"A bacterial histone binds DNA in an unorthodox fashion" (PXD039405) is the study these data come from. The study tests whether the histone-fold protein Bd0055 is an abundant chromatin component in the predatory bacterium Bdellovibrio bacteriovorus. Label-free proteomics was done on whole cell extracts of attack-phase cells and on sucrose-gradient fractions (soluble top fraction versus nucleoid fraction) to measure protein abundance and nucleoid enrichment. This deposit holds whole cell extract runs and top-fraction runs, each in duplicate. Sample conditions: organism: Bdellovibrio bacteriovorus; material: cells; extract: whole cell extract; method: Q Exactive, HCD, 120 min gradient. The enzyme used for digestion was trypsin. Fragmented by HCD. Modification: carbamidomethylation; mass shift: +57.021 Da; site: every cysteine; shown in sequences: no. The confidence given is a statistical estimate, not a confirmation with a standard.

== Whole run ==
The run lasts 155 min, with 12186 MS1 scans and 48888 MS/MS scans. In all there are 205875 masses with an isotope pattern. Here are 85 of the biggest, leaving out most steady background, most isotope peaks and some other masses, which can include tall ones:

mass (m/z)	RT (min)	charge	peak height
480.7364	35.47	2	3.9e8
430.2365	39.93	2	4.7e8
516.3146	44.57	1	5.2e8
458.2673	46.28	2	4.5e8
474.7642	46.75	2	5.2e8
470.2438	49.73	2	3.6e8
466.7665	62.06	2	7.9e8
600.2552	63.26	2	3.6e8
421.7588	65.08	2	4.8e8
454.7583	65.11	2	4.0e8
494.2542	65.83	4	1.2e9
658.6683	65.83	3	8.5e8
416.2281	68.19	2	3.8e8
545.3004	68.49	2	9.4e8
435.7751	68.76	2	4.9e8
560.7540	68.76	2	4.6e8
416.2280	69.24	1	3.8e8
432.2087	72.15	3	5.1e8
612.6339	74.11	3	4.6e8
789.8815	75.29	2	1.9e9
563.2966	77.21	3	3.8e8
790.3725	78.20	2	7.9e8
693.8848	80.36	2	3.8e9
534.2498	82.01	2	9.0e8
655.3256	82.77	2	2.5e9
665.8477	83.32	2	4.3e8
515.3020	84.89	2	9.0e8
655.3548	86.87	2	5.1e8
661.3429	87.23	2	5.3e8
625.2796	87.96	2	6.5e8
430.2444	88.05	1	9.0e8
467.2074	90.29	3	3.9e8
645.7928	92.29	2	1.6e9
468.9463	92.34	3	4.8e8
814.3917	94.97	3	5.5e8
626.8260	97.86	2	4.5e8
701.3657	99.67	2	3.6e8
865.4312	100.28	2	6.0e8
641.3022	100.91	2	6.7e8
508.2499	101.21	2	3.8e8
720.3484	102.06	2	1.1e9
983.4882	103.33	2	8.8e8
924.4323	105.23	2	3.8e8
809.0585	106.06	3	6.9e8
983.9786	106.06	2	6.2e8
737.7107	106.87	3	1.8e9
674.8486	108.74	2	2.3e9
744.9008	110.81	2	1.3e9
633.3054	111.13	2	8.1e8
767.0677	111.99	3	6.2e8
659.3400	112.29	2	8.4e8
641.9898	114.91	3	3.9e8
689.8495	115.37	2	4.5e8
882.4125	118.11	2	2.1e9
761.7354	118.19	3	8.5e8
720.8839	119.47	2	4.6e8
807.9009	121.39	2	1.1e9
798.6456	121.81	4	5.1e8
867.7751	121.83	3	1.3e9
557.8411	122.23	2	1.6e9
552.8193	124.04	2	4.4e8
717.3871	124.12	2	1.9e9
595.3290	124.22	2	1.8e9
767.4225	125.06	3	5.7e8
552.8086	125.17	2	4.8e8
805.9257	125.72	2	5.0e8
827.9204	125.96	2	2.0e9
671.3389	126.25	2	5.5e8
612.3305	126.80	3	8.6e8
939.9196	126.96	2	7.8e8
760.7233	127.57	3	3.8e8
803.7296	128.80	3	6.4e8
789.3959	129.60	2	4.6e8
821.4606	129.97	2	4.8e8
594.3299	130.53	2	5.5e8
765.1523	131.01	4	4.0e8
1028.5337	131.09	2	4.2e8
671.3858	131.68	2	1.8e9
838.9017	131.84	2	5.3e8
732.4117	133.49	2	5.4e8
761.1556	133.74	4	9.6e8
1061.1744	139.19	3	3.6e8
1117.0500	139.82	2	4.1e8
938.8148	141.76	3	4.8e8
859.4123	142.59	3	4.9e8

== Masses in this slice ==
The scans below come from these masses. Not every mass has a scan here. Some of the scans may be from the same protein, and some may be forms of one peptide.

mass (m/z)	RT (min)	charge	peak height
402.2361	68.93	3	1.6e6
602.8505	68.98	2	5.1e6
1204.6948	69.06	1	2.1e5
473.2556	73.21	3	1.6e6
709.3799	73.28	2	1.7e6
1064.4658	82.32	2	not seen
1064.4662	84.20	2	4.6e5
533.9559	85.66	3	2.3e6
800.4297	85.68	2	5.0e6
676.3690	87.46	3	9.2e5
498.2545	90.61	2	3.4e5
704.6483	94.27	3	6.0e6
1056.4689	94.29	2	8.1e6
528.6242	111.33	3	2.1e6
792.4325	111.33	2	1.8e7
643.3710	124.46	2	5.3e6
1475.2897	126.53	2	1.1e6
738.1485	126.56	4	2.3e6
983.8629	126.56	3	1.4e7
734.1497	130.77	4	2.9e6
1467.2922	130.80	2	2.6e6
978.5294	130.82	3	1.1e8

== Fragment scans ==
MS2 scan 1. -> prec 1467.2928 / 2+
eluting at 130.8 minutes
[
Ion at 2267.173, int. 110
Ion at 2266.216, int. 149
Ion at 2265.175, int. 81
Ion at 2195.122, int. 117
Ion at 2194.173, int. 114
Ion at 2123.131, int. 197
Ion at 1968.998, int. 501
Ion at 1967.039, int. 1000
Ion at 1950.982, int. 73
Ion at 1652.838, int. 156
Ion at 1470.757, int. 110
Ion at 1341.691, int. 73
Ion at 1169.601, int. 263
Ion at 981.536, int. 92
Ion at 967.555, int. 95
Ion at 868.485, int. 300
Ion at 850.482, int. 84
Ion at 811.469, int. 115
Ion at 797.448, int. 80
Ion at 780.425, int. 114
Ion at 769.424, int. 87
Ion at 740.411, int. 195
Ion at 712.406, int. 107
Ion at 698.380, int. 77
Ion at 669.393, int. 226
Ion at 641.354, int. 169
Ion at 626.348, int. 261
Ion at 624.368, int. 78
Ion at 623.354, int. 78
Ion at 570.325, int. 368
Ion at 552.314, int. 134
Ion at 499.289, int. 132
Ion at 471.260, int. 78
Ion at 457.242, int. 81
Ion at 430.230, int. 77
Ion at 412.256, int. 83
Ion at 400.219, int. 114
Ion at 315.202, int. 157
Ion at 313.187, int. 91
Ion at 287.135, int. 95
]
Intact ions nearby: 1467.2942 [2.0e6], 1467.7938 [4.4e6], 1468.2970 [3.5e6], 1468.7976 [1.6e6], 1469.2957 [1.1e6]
Peaks accounted for: {"y3": 315.202, "y4": 430.230, "y6": 626.348, "y10": 981.536, "y12": 1169.601, "y15": 1470.757, "y20": 1967.039, "y22": 2123.131, "y24": 2265.175, "b5": 457.242, "b6": 570.325, "b7": 669.393, "b9": 811.469, "b10": 868.485, "b11": 967.555, "b24": 2194.173, "y17-H2O": 1652.838, "b6-H2O": 552.314, "b10-H2O": 850.482, "int(SAQ)": 287.135, "int(AQL)": 313.187, "int(SAQL)": 400.219, "int(AQLV)": 412.256}
Putative peptide: AVSAQLVAAGVPAQTVTSIGMGALNPVDPAK
Assignment confidence: probable, 90%
From: Putative outer membrane protein (yiaD, Q6MJK7)

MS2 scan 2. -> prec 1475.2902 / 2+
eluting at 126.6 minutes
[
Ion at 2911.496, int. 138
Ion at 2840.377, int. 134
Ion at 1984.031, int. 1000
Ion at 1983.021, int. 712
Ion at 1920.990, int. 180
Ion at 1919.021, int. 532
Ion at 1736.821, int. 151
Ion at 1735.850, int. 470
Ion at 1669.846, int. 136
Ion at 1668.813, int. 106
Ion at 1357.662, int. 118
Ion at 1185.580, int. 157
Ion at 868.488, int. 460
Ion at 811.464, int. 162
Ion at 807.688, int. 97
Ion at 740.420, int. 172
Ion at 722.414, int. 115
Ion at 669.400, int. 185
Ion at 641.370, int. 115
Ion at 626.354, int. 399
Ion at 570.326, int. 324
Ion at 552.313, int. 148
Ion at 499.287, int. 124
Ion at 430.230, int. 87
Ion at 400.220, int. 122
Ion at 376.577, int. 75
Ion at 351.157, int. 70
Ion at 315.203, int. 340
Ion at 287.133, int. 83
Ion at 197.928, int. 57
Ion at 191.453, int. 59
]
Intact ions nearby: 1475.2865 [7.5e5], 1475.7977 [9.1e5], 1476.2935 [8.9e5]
Against scan 1, the neutral mass is about 15.99 Da heavier. Shared peaks include that scan's b6, b7, b9, b10, y3, y4 and y6. Moved by the same mass: that scan's y12 to 1185.580, y20 to 1983.021.
Peaks accounted for: {"y3": 315.203, "y4": 430.230, "y6": 626.354, "y12": 1185.580, "y20": 1983.021, "b6": 570.326, "b7": 669.400, "b8": 740.420, "b9": 811.464, "b10": 868.488, "y17-NH3": 1669.846, "y20-CH4SO": 1919.021, "b6-H2O": 552.313, "b8-H2O": 722.414, "int(SAQ)": 287.133, "int(SAQL)": 400.220, "y20 iso1": 1984.031}
Putative peptide: AVSAQLVAAGVPAQTVTSIGM[+15.9949]GALNPVDPAK
Assignment confidence: probable, 90%
From: Putative outer membrane protein (yiaD, Q6MJK7)

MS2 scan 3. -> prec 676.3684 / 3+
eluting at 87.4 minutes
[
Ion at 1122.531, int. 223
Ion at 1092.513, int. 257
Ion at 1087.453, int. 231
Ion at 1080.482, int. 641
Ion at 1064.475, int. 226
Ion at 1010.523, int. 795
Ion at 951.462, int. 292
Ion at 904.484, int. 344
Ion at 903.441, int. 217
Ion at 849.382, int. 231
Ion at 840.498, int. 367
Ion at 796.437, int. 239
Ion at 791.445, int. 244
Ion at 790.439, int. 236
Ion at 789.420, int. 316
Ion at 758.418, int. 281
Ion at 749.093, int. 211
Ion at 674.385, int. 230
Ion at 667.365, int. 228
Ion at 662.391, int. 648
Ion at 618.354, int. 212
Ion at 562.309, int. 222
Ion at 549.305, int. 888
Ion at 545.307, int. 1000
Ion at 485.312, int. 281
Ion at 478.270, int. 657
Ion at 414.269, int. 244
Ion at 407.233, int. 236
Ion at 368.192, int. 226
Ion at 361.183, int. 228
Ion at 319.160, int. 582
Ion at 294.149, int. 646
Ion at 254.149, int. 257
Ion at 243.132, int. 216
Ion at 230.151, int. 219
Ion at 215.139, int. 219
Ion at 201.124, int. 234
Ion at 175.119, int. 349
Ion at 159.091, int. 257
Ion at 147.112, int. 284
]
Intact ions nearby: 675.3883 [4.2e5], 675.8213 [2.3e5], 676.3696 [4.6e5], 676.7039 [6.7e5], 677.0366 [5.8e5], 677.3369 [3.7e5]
Peaks accounted for: {"y1": 147.112, "y2": 294.149, "y3": 407.233, "y4": 478.270, "y5": 549.305, "y6": 662.391, "y7": 790.439, "y8": 904.484, "b7": 667.365, "b10": 1010.523, "b11(2+)": 562.309, "y2-CH4SO": 230.151, "y4-CH4SO": 414.269, "b5-H2O(2+)": 254.149, "int(PAAQ)": 368.192}
Putative peptide: ADLKPAAQTNINQLAAIM[+15.9949]K
Assignment confidence: secure, 99%
From: Putative outer membrane protein (yiaD, Q6MJK7)

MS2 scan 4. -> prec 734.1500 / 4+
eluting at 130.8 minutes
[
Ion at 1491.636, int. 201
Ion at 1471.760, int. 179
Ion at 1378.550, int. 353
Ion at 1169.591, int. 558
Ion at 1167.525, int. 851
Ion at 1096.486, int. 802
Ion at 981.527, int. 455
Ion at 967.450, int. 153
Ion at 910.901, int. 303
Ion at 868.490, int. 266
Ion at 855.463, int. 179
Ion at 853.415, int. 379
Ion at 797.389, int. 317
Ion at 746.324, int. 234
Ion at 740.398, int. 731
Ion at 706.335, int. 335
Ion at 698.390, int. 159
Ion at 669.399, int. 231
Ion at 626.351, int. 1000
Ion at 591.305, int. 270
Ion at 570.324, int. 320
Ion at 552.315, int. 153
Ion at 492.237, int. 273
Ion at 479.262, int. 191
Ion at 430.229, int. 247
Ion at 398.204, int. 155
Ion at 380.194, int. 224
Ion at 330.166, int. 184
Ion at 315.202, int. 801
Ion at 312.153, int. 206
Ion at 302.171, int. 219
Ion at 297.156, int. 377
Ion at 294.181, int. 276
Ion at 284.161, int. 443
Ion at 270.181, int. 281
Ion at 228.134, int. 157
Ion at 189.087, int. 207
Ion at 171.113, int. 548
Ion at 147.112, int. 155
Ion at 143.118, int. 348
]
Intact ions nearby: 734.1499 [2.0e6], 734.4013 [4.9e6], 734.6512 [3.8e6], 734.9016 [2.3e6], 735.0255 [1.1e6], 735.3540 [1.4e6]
Same neutral mass as scan 1, at another charge and at about the same time. Recurring here: that scan's b6, b7, b10, y3, y4, y6, y10 and y12.
Peaks accounted for: {"y1": 147.112, "y3": 315.202, "y4": 430.229, "y6": 626.351, "y7": 740.398, "y10": 981.527, "y12": 1169.591, "b2": 171.113, "b6": 570.324, "b7": 669.399, "b10": 868.490, "b6-H2O": 552.315, "a2": 143.118, "int(TS)": 189.087, "int(LN)": 228.134, "int(TVT-H2O)": 284.161, "int(PAQ)": 297.156, "int(TVT)": 302.171, "int(PVD)": 312.153, "int(PAQT)": 398.204}
Putative peptide: AVSAQLVAAGVPAQTVTSIGMGALNPVDPAK
Assignment confidence: probable, 90%
From: Putative outer membrane protein (yiaD, Q6MJK7)

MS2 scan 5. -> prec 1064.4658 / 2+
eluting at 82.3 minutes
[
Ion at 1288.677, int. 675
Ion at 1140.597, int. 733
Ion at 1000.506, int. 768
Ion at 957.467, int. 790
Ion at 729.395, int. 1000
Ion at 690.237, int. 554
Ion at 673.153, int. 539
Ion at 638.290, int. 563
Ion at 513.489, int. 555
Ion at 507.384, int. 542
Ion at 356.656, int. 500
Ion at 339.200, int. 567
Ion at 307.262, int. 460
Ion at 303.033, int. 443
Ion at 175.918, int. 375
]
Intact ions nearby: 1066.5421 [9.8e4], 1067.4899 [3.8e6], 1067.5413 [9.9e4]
Peaks accounted for: {"y6": 729.395, "y8": 957.467}
Putative peptide: GYTDDTGSQM[+15.9949]VNNPLSEQR
Assignment confidence: uncertain, 60%
Not ruled out: anything else (uncertain, 40%)
From: Putative outer membrane protein (yiaD, Q6MJK7), if the peptide is right

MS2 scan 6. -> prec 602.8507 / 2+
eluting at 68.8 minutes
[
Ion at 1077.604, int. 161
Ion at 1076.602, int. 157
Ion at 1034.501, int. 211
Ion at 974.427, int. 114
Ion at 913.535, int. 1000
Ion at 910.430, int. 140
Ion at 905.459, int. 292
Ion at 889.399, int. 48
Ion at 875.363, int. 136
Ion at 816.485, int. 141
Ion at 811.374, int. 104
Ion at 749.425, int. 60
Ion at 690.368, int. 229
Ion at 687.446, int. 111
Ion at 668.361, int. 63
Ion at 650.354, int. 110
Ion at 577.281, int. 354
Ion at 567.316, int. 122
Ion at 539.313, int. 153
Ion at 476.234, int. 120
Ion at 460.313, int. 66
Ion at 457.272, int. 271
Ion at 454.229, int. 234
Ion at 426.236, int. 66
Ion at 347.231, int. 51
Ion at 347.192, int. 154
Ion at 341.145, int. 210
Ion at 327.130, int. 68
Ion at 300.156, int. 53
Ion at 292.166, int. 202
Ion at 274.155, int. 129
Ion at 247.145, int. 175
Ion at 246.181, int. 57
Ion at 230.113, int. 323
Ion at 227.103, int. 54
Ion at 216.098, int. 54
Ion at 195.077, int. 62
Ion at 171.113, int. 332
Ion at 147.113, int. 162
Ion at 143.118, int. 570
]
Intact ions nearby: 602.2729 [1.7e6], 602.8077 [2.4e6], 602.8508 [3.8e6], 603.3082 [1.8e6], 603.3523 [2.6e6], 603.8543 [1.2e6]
Peaks accounted for: {"y1": 147.113, "y2": 246.181, "y3": 347.231, "y4": 460.313, "y6": 687.446, "y7": 816.485, "y8": 913.535, "y8(2+)": 457.272, "y9": 1076.602, "b2": 292.166, "b2-H2O": 274.155, "int(PEN)": 341.145, "int(PENI)": 454.229, "int(PENIL)": 567.316, "int(PENILT)": 668.361, "y9 iso1": 1077.604}
Putative peptide: KYPENILTVK
Assignment confidence: secure, 99%
From: Putative outer membrane protein (yiaD, Q6MJK7)
Probable second peptide in the scan: GIESQITEAEK (2+, m/z 602.81): b2 171.113, b3 300.156, y3 347.192, y4 476.234, y5 577.281, y6 690.368, y8 905.459, y9 1034.501

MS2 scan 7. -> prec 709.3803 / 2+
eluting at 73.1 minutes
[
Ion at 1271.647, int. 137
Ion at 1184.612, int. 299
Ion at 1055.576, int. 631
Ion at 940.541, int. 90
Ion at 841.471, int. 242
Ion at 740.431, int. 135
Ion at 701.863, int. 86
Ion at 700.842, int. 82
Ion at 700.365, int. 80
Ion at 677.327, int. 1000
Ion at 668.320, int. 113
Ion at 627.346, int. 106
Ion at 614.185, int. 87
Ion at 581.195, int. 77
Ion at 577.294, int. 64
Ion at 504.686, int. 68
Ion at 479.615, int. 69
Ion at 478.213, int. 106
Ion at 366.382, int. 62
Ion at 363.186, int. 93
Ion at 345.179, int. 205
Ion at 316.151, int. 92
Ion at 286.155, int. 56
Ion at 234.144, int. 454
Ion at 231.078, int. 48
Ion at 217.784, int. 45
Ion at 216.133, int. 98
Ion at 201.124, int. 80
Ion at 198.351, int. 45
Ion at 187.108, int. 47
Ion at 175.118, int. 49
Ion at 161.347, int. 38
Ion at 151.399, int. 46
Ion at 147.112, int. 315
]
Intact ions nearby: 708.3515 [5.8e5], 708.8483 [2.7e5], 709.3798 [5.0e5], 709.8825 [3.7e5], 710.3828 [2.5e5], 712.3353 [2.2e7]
Peaks accounted for: {"y1": 147.112, "y2": 234.144, "y3": 363.186, "y4": 478.213, "b5": 627.346, "b6": 740.431, "b7": 841.471, "b8": 940.541, "b9": 1055.576, "b10": 1184.612, "b11": 1271.647, "y2-H2O": 216.133, "y3-H2O": 345.179, "parent-H2O(2+)": 700.365, "int(TV)": 201.124, "int(TVD)": 316.151}
Putative peptide: RVEIEITVDESK
Assignment confidence: secure, 99%
From: Putative outer membrane protein (yiaD, Q6MJK7)

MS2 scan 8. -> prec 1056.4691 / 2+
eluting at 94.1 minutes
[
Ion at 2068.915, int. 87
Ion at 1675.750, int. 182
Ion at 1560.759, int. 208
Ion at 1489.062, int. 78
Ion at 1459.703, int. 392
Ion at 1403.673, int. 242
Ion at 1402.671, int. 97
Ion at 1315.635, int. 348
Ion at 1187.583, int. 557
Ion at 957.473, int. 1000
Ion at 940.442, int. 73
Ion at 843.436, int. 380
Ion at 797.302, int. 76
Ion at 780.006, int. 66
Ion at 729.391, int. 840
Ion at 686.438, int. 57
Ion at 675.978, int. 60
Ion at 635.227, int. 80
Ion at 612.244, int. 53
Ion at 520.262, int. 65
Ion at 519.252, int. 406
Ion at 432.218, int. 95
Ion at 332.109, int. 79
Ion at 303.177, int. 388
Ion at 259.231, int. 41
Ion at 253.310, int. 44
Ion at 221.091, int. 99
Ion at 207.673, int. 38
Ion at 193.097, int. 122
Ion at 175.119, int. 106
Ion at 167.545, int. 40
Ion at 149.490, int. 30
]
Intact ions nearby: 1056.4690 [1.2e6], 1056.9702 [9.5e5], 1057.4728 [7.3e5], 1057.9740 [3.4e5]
Peaks accounted for: {"y1": 175.119, "y2": 303.177, "y3": 432.218, "y4": 519.252, "y6": 729.391, "y7": 843.436, "y8": 957.473, "y10": 1187.583, "y11": 1315.635, "y12": 1402.671, "y13": 1459.703, "y14": 1560.759, "y15": 1675.750, "b2": 221.091, "b8": 797.302, "y8-NH3": 940.442, "y9-NH3(2+)": 520.262, "b6-H2O": 635.227, "a2": 193.097, "int(TDD)": 332.109}
Putative peptide: GYTDDTGSQMVNNPLSEQR
Assignment confidence: secure, 99%
From: Putative outer membrane protein (yiaD, Q6MJK7)

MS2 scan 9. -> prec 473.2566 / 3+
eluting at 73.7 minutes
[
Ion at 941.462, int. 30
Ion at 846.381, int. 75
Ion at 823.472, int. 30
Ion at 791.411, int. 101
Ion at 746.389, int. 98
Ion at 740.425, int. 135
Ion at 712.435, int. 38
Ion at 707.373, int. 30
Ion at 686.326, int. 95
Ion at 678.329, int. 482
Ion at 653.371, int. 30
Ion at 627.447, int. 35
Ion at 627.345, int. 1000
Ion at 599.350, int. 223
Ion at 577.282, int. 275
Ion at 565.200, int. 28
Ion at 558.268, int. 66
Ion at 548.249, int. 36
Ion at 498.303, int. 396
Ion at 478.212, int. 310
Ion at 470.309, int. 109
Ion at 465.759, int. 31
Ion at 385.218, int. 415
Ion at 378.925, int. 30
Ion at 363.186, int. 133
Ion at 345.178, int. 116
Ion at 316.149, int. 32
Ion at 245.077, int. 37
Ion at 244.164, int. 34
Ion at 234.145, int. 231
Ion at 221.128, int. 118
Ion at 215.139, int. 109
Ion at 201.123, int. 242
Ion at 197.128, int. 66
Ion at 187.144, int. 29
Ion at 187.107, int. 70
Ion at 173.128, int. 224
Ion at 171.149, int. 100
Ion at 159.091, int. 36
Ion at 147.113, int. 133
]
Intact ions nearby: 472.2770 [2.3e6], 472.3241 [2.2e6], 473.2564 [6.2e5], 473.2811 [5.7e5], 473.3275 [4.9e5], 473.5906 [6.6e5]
The same neutral mass as scan 7, in a different charge state. Recurring here: scan 7's b5, b6, y1, y2, y3 and y4.
Peaks accounted for: {"y1": 147.113, "y2": 234.145, "y3": 363.186, "y4": 478.212, "y5": 577.282, "y6": 678.329, "y7": 791.411, "b3": 385.218, "b4": 498.303, "b5": 627.345, "b6": 740.425, "y3-H2O": 345.178, "b7-H2O": 823.472, "a4": 470.309, "a5": 599.350, "a6": 712.435, "int(TV-CO)": 173.128, "int(IT-CO)": 187.144, "int(IT-H2O)": 197.128, "int(TV)": 201.123, "int(IT)": 215.139, "int(DE)": 245.077, "int(TVD)": 316.149}
Putative peptide: RVEIEITVDESK
Assignment confidence: secure, 99%
From: Putative outer membrane protein (yiaD, Q6MJK7)

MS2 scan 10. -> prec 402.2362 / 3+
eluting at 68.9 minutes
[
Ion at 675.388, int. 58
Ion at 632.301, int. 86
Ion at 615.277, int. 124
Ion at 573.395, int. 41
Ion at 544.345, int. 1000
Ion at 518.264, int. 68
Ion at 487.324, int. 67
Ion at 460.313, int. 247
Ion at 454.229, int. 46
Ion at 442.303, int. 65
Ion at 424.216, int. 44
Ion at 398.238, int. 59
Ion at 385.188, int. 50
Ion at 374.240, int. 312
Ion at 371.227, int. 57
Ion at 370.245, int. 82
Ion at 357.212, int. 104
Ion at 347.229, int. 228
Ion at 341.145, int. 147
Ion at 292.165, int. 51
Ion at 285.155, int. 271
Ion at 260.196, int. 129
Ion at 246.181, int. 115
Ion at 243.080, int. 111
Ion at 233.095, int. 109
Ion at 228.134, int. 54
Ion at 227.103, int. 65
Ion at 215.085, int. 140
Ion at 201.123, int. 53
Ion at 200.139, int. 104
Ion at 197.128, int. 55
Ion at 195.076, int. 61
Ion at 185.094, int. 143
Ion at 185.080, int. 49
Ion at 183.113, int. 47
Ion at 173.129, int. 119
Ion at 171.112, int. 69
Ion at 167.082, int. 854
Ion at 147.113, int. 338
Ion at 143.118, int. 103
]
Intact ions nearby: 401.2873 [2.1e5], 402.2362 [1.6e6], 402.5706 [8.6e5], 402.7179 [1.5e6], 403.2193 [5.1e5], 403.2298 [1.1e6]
Same neutral mass as scan 6, in a different charge state and at about the same time. Recurring here: scan 6's b2, y1, y2, y3 and y4.
Peaks accounted for: {"y1": 147.113, "y2": 246.181, "y3": 347.229, "y4": 460.313, "y5": 573.395, "b2": 292.165, "b4": 518.264, "b5": 632.301, "y4-H2O": 442.303, "b5-NH3": 615.277, "int(PEN)": 341.145, "int(PENI)": 454.229}
Putative peptide: KYPENILTVK
Assignment confidence: secure, 99%
From: Putative outer membrane protein (yiaD, Q6MJK7)

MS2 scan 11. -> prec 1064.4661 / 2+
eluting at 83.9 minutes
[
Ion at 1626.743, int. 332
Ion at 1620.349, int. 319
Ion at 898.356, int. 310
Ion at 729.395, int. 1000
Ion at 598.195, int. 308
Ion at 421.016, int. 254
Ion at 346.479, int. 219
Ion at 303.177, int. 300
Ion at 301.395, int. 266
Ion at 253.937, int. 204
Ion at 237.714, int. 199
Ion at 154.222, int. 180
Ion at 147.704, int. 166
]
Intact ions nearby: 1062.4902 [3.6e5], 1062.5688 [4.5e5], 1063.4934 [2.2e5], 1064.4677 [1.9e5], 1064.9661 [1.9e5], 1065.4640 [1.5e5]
Peaks accounted for: {"y2": 303.177, "y6": 729.395}
Putative peptide: GYTDDTGSQM[+15.9949]VNNPLSEQR
Assignment confidence: uncertain, 60%
Not ruled out: anything else (uncertain, 40%)
From: Putative outer membrane protein (yiaD, Q6MJK7), if the peptide is right

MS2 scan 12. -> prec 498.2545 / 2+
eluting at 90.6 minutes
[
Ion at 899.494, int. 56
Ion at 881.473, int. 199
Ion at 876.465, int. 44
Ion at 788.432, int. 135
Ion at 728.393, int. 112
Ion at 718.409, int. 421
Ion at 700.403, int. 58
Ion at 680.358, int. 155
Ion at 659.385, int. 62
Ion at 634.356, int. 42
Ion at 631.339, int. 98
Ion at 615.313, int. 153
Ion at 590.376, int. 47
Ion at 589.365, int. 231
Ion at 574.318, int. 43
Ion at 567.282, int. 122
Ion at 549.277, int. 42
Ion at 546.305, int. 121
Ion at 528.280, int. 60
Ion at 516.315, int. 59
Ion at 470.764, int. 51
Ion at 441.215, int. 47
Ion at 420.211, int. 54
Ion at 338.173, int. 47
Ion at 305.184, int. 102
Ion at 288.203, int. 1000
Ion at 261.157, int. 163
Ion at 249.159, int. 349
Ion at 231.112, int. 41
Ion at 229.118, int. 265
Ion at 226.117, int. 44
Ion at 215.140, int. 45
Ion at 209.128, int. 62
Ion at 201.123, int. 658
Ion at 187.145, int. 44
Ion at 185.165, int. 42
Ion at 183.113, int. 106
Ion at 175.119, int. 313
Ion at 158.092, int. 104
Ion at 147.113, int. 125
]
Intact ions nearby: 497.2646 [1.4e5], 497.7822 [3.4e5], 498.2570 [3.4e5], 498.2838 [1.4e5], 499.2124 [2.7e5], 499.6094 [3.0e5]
Peaks accounted for: {"y1": 147.113, "y3": 305.184, "y4": 420.211, "y5": 567.282, "y6": 680.358, "y5-H2O": 549.277}
Putative peptide: SDILFDTGK
Assignment confidence: probable, 90%
From: Putative outer membrane protein (yiaD, Q6MJK7)

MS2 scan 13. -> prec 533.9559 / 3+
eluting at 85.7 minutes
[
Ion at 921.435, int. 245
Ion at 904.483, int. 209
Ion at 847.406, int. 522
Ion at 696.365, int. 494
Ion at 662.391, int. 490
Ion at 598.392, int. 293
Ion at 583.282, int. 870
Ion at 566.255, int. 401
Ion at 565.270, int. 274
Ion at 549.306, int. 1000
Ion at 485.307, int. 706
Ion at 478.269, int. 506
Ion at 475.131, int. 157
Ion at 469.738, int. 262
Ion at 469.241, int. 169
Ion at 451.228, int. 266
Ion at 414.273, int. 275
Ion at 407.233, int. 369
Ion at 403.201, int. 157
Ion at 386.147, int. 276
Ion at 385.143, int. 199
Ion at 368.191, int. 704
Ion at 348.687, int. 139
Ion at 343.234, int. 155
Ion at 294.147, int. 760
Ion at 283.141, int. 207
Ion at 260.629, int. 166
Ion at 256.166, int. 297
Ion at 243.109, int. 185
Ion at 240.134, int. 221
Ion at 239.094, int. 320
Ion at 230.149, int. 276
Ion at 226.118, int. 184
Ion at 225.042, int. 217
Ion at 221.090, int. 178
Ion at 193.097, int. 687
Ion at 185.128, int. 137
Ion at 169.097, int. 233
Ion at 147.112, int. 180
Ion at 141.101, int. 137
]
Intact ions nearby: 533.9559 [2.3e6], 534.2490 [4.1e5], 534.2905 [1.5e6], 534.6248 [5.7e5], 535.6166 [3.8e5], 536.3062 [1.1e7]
Compared with scan 3, the neutral mass is about 427.24 Da lighter. Recurring here: scan 3's y1, y2, y3, y4, y5, y6 and y8. Shifted by that mass: scan 3's b7 to 240.134 (b3 here), b10 to 583.282 (b6 here).
Peaks accounted for: {"y1": 147.112, "y2": 294.147, "y3": 407.233, "y4": 478.269, "y5": 549.306, "y6": 662.391, "y8": 904.483, "b2": 169.097, "b3": 240.134, "b4": 368.191, "b5": 469.241, "b6": 583.282, "b7": 696.365, "y2-CH4SO": 230.149, "y3-CH4SO": 343.234, "y4-CH4SO": 414.273, "y5-CH4SO": 485.307, "y6-CH4SO": 598.392, "b5-H2O": 451.228, "b6-H2O": 565.270, "b6-NH3": 566.255, "b9-NH3": 921.435, "a2": 141.101, "int(LA)": 185.128, "int(NQ)": 243.109, "int(LAA)": 256.166, "int(AAIM[+15.9949])": 403.201}
Putative peptide: PAAQTNINQLAAIM[+15.9949]K
Assignment confidence: secure, 99%
From: Putative outer membrane protein (yiaD, Q6MJK7)

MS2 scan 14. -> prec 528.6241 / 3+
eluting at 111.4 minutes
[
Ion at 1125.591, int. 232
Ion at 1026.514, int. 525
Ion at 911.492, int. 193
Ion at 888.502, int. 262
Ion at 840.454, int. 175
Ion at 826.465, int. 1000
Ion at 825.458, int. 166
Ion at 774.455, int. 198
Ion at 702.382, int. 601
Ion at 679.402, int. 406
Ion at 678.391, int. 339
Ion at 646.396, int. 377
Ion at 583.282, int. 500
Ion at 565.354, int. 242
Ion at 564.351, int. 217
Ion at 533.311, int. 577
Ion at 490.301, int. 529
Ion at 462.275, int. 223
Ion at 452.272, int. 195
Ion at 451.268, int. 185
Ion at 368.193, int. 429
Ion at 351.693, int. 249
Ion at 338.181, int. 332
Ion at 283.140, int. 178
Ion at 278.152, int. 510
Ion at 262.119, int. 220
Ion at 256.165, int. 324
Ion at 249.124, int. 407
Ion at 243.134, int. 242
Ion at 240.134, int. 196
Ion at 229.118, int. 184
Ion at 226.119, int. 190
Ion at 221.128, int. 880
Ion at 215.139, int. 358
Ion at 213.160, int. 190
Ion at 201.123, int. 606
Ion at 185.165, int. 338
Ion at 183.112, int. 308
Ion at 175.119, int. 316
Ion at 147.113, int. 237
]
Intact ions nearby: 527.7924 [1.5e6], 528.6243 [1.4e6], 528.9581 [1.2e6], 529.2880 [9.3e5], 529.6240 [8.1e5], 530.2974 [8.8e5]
Relative to scan 13, the neutral mass is about 16.00 Da lighter. The peaks in common include that scan's b3, b4, b6 and y1. Moved by the same mass: scan 13's y2 to 278.152, y4 to 462.275, y5 to 533.311, y6 to 646.396, y8 to 888.502.
Peaks accounted for: {"y1": 147.113, "y2": 278.152, "y4": 462.275, "y5": 533.311, "y6": 646.396, "y7": 774.455, "y8": 888.502, "b3": 240.134, "b4": 368.193, "b6": 583.282, "int(LAA)": 256.165}
Putative peptide: PAAQTNINQLAAIMK
Assignment confidence: secure, 99%
From: Putative outer membrane protein (yiaD, Q6MJK7)

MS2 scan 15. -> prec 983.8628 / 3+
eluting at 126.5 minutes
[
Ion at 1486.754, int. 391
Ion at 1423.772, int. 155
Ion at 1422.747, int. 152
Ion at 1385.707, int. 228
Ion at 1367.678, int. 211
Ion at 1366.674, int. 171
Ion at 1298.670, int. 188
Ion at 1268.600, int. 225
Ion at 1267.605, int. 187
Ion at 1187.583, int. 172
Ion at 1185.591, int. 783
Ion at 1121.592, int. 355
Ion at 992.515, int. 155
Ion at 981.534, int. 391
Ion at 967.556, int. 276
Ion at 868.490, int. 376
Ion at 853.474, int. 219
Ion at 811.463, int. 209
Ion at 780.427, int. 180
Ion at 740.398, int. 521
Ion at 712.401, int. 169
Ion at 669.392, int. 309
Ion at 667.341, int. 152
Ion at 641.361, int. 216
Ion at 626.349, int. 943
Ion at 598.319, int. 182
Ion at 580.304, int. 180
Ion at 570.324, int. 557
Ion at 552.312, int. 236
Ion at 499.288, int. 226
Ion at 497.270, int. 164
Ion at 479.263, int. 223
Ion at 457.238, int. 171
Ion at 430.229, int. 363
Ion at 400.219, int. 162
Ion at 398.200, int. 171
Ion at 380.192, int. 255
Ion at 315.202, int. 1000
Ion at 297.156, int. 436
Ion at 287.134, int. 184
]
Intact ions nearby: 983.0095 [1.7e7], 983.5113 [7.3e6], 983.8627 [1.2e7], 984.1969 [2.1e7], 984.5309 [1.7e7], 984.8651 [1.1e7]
The same neutral mass as scan 2, at another charge and at about the same time. Recurring here: scan 2's b6, b7, b9, b10, y3, y4, y6 and y12.
Peaks accounted for: {"y3": 315.202, "y4": 430.229, "y6": 626.349, "y7": 740.398, "y8": 853.474, "y10": 981.534, "y12": 1185.591, "y13": 1298.670, "y14": 1385.707, "y15": 1486.754, "b5": 457.238, "b6": 570.324, "b7": 669.392, "b9": 811.463, "b10": 868.490, "b11": 967.556, "y12-CH4SO": 1121.592, "y15-CH4SO": 1422.747, "b6-H2O": 552.312, "int(SAQ)": 287.134, "int(PAQ)": 297.156, "int(PAQT)": 398.200, "int(SAQL)": 400.219, "int(PAQTV)": 497.270, "int(PAQTVT)": 598.319}
Putative peptide: AVSAQLVAAGVPAQTVTSIGM[+15.9949]GALNPVDPAK
Assignment confidence: secure, 99%
From: Putative outer membrane protein (yiaD, Q6MJK7)

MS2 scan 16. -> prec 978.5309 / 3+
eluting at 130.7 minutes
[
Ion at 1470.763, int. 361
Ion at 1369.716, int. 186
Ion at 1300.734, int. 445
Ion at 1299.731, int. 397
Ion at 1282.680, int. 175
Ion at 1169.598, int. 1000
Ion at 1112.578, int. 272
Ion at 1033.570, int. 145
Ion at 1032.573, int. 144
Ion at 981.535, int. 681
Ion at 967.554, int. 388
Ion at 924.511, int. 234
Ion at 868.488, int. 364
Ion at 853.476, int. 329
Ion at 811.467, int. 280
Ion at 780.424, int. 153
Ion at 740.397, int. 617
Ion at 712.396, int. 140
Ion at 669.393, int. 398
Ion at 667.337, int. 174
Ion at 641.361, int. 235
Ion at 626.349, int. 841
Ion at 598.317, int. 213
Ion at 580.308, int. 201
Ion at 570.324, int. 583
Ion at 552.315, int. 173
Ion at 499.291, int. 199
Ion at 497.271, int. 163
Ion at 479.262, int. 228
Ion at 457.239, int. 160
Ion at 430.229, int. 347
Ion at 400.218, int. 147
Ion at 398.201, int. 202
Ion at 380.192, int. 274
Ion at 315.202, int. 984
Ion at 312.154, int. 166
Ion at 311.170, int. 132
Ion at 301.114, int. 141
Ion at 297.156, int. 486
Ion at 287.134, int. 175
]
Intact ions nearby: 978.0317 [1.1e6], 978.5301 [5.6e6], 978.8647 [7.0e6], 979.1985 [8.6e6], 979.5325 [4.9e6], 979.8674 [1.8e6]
Same neutral mass as scan 4, in a different charge state and at about the same time. The peaks in common include that scan's b7, b10, y3, y4, y6, y7, y10 and y12.
Peaks accounted for: {"y3": 315.202, "y4": 430.229, "y6": 626.349, "y7": 740.397, "y8": 853.476, "y9": 924.511, "y10": 981.535, "y11": 1112.578, "y12": 1169.598, "y13": 1282.680, "y14": 1369.716, "y15": 1470.763, "b5": 457.239, "b6": 570.324, "b7": 669.393, "b9": 811.467, "b10": 868.488, "b11": 967.554, "b4-H2O": 311.170, "b6-H2O": 552.315, "int(SAQ)": 287.134, "int(PAQ)": 297.156, "int(PVD)": 312.154, "int(PAQT)": 398.201, "int(SAQL)": 400.218, "int(PAQTV)": 497.271, "int(PAQTVT)": 598.317}
Putative peptide: AVSAQLVAAGVPAQTVTSIGMGALNPVDPAK
Assignment confidence: secure, 99%
From: Putative outer membrane protein (yiaD, Q6MJK7)

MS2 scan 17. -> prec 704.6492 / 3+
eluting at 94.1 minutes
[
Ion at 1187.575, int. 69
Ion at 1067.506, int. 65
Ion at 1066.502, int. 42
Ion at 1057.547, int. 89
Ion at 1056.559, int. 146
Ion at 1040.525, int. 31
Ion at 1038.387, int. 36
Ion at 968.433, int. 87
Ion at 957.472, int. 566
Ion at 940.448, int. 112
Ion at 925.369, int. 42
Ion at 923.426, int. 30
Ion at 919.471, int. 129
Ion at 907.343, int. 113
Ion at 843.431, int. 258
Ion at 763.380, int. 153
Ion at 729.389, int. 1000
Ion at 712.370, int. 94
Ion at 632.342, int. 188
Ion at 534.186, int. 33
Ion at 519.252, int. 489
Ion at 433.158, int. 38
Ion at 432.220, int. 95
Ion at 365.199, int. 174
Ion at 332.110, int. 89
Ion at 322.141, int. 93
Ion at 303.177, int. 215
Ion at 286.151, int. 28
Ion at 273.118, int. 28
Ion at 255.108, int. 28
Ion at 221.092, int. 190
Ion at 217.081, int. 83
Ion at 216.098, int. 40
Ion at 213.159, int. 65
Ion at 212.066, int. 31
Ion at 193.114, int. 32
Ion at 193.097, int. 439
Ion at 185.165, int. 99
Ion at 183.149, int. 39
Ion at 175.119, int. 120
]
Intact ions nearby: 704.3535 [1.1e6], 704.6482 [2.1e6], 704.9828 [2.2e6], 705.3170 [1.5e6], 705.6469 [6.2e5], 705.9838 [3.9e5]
The same neutral mass as scan 8, at another charge and at about the same time. Recurring here: scan 8's y1, y2, y3, y4, y6, y7, y8 and y10.
Peaks accounted for: {"y1": 175.119, "y2": 303.177, "y3": 432.220, "y4": 519.252, "y5": 632.342, "y6": 729.389, "y6(2+)": 365.199, "y7": 843.431, "y8": 957.472, "y10": 1187.575, "b2": 221.092, "b3": 322.141, "y2-NH3": 286.151, "y6-NH3": 712.370, "y8-NH3": 940.448, "b5-H2O": 534.186, "b9-H2O": 907.343, "b10-H2O": 1038.387, "a2": 193.097, "int(SQ)": 216.098, "int(TD)": 217.081, "int(GSQ-H2O)": 255.108, "int(GSQ)": 273.118, "int(TDD)": 332.110, "int(TDDT)": 433.158}
Putative peptide: GYTDDTGSQMVNNPLSEQR
Assignment confidence: secure, 99%
From: Putative outer membrane protein (yiaD, Q6MJK7)

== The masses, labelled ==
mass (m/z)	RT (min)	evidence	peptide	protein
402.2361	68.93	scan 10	KYPENILTVK	yiaD
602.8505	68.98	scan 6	KYPENILTVK	yiaD
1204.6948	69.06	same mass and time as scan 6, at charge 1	KYPENILTVK	yiaD
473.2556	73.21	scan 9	RVEIEITVDESK	yiaD
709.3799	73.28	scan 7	RVEIEITVDESK	yiaD
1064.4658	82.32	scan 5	GYTDDTGSQM[+15.9949]VNNPLSEQR (uncertain)	yiaD, if the peptide is right
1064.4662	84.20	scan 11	GYTDDTGSQM[+15.9949]VNNPLSEQR (uncertain)	yiaD, if the peptide is right
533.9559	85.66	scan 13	PAAQTNINQLAAIM[+15.9949]K	yiaD
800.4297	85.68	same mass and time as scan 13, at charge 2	PAAQTNINQLAAIM[+15.9949]K	yiaD
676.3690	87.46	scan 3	ADLKPAAQTNINQLAAIM[+15.9949]K	yiaD
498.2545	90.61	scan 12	SDILFDTGK	yiaD
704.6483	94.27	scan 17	GYTDDTGSQMVNNPLSEQR	yiaD
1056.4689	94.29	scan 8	GYTDDTGSQMVNNPLSEQR	yiaD
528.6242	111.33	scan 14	PAAQTNINQLAAIMK	yiaD
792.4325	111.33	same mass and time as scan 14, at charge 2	PAAQTNINQLAAIMK	yiaD
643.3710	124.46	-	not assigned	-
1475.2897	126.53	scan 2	AVSAQLVAAGVPAQTVTSIGM[+15.9949]GALNPVDPAK	yiaD
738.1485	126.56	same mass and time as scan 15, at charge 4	AVSAQLVAAGVPAQTVTSIGM[+15.9949]GALNPVDPAK	yiaD
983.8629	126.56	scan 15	AVSAQLVAAGVPAQTVTSIGM[+15.9949]GALNPVDPAK	yiaD
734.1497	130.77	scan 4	AVSAQLVAAGVPAQTVTSIGMGALNPVDPAK	yiaD
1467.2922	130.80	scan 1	AVSAQLVAAGVPAQTVTSIGMGALNPVDPAK	yiaD
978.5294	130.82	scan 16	AVSAQLVAAGVPAQTVTSIGMGALNPVDPAK	yiaD

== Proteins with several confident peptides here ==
- Scans 1, 2, 3, 4, 6, 7, 8, 9, 10, 12, 13, 14, 15, 16 and 17: 7 peptides of Putative outer membrane protein (yiaD, Q6MJK7). These scans cover residues 100-156, 159-189 and 199-210 of its 214 residues. Scans 5 and 11 may belong here too.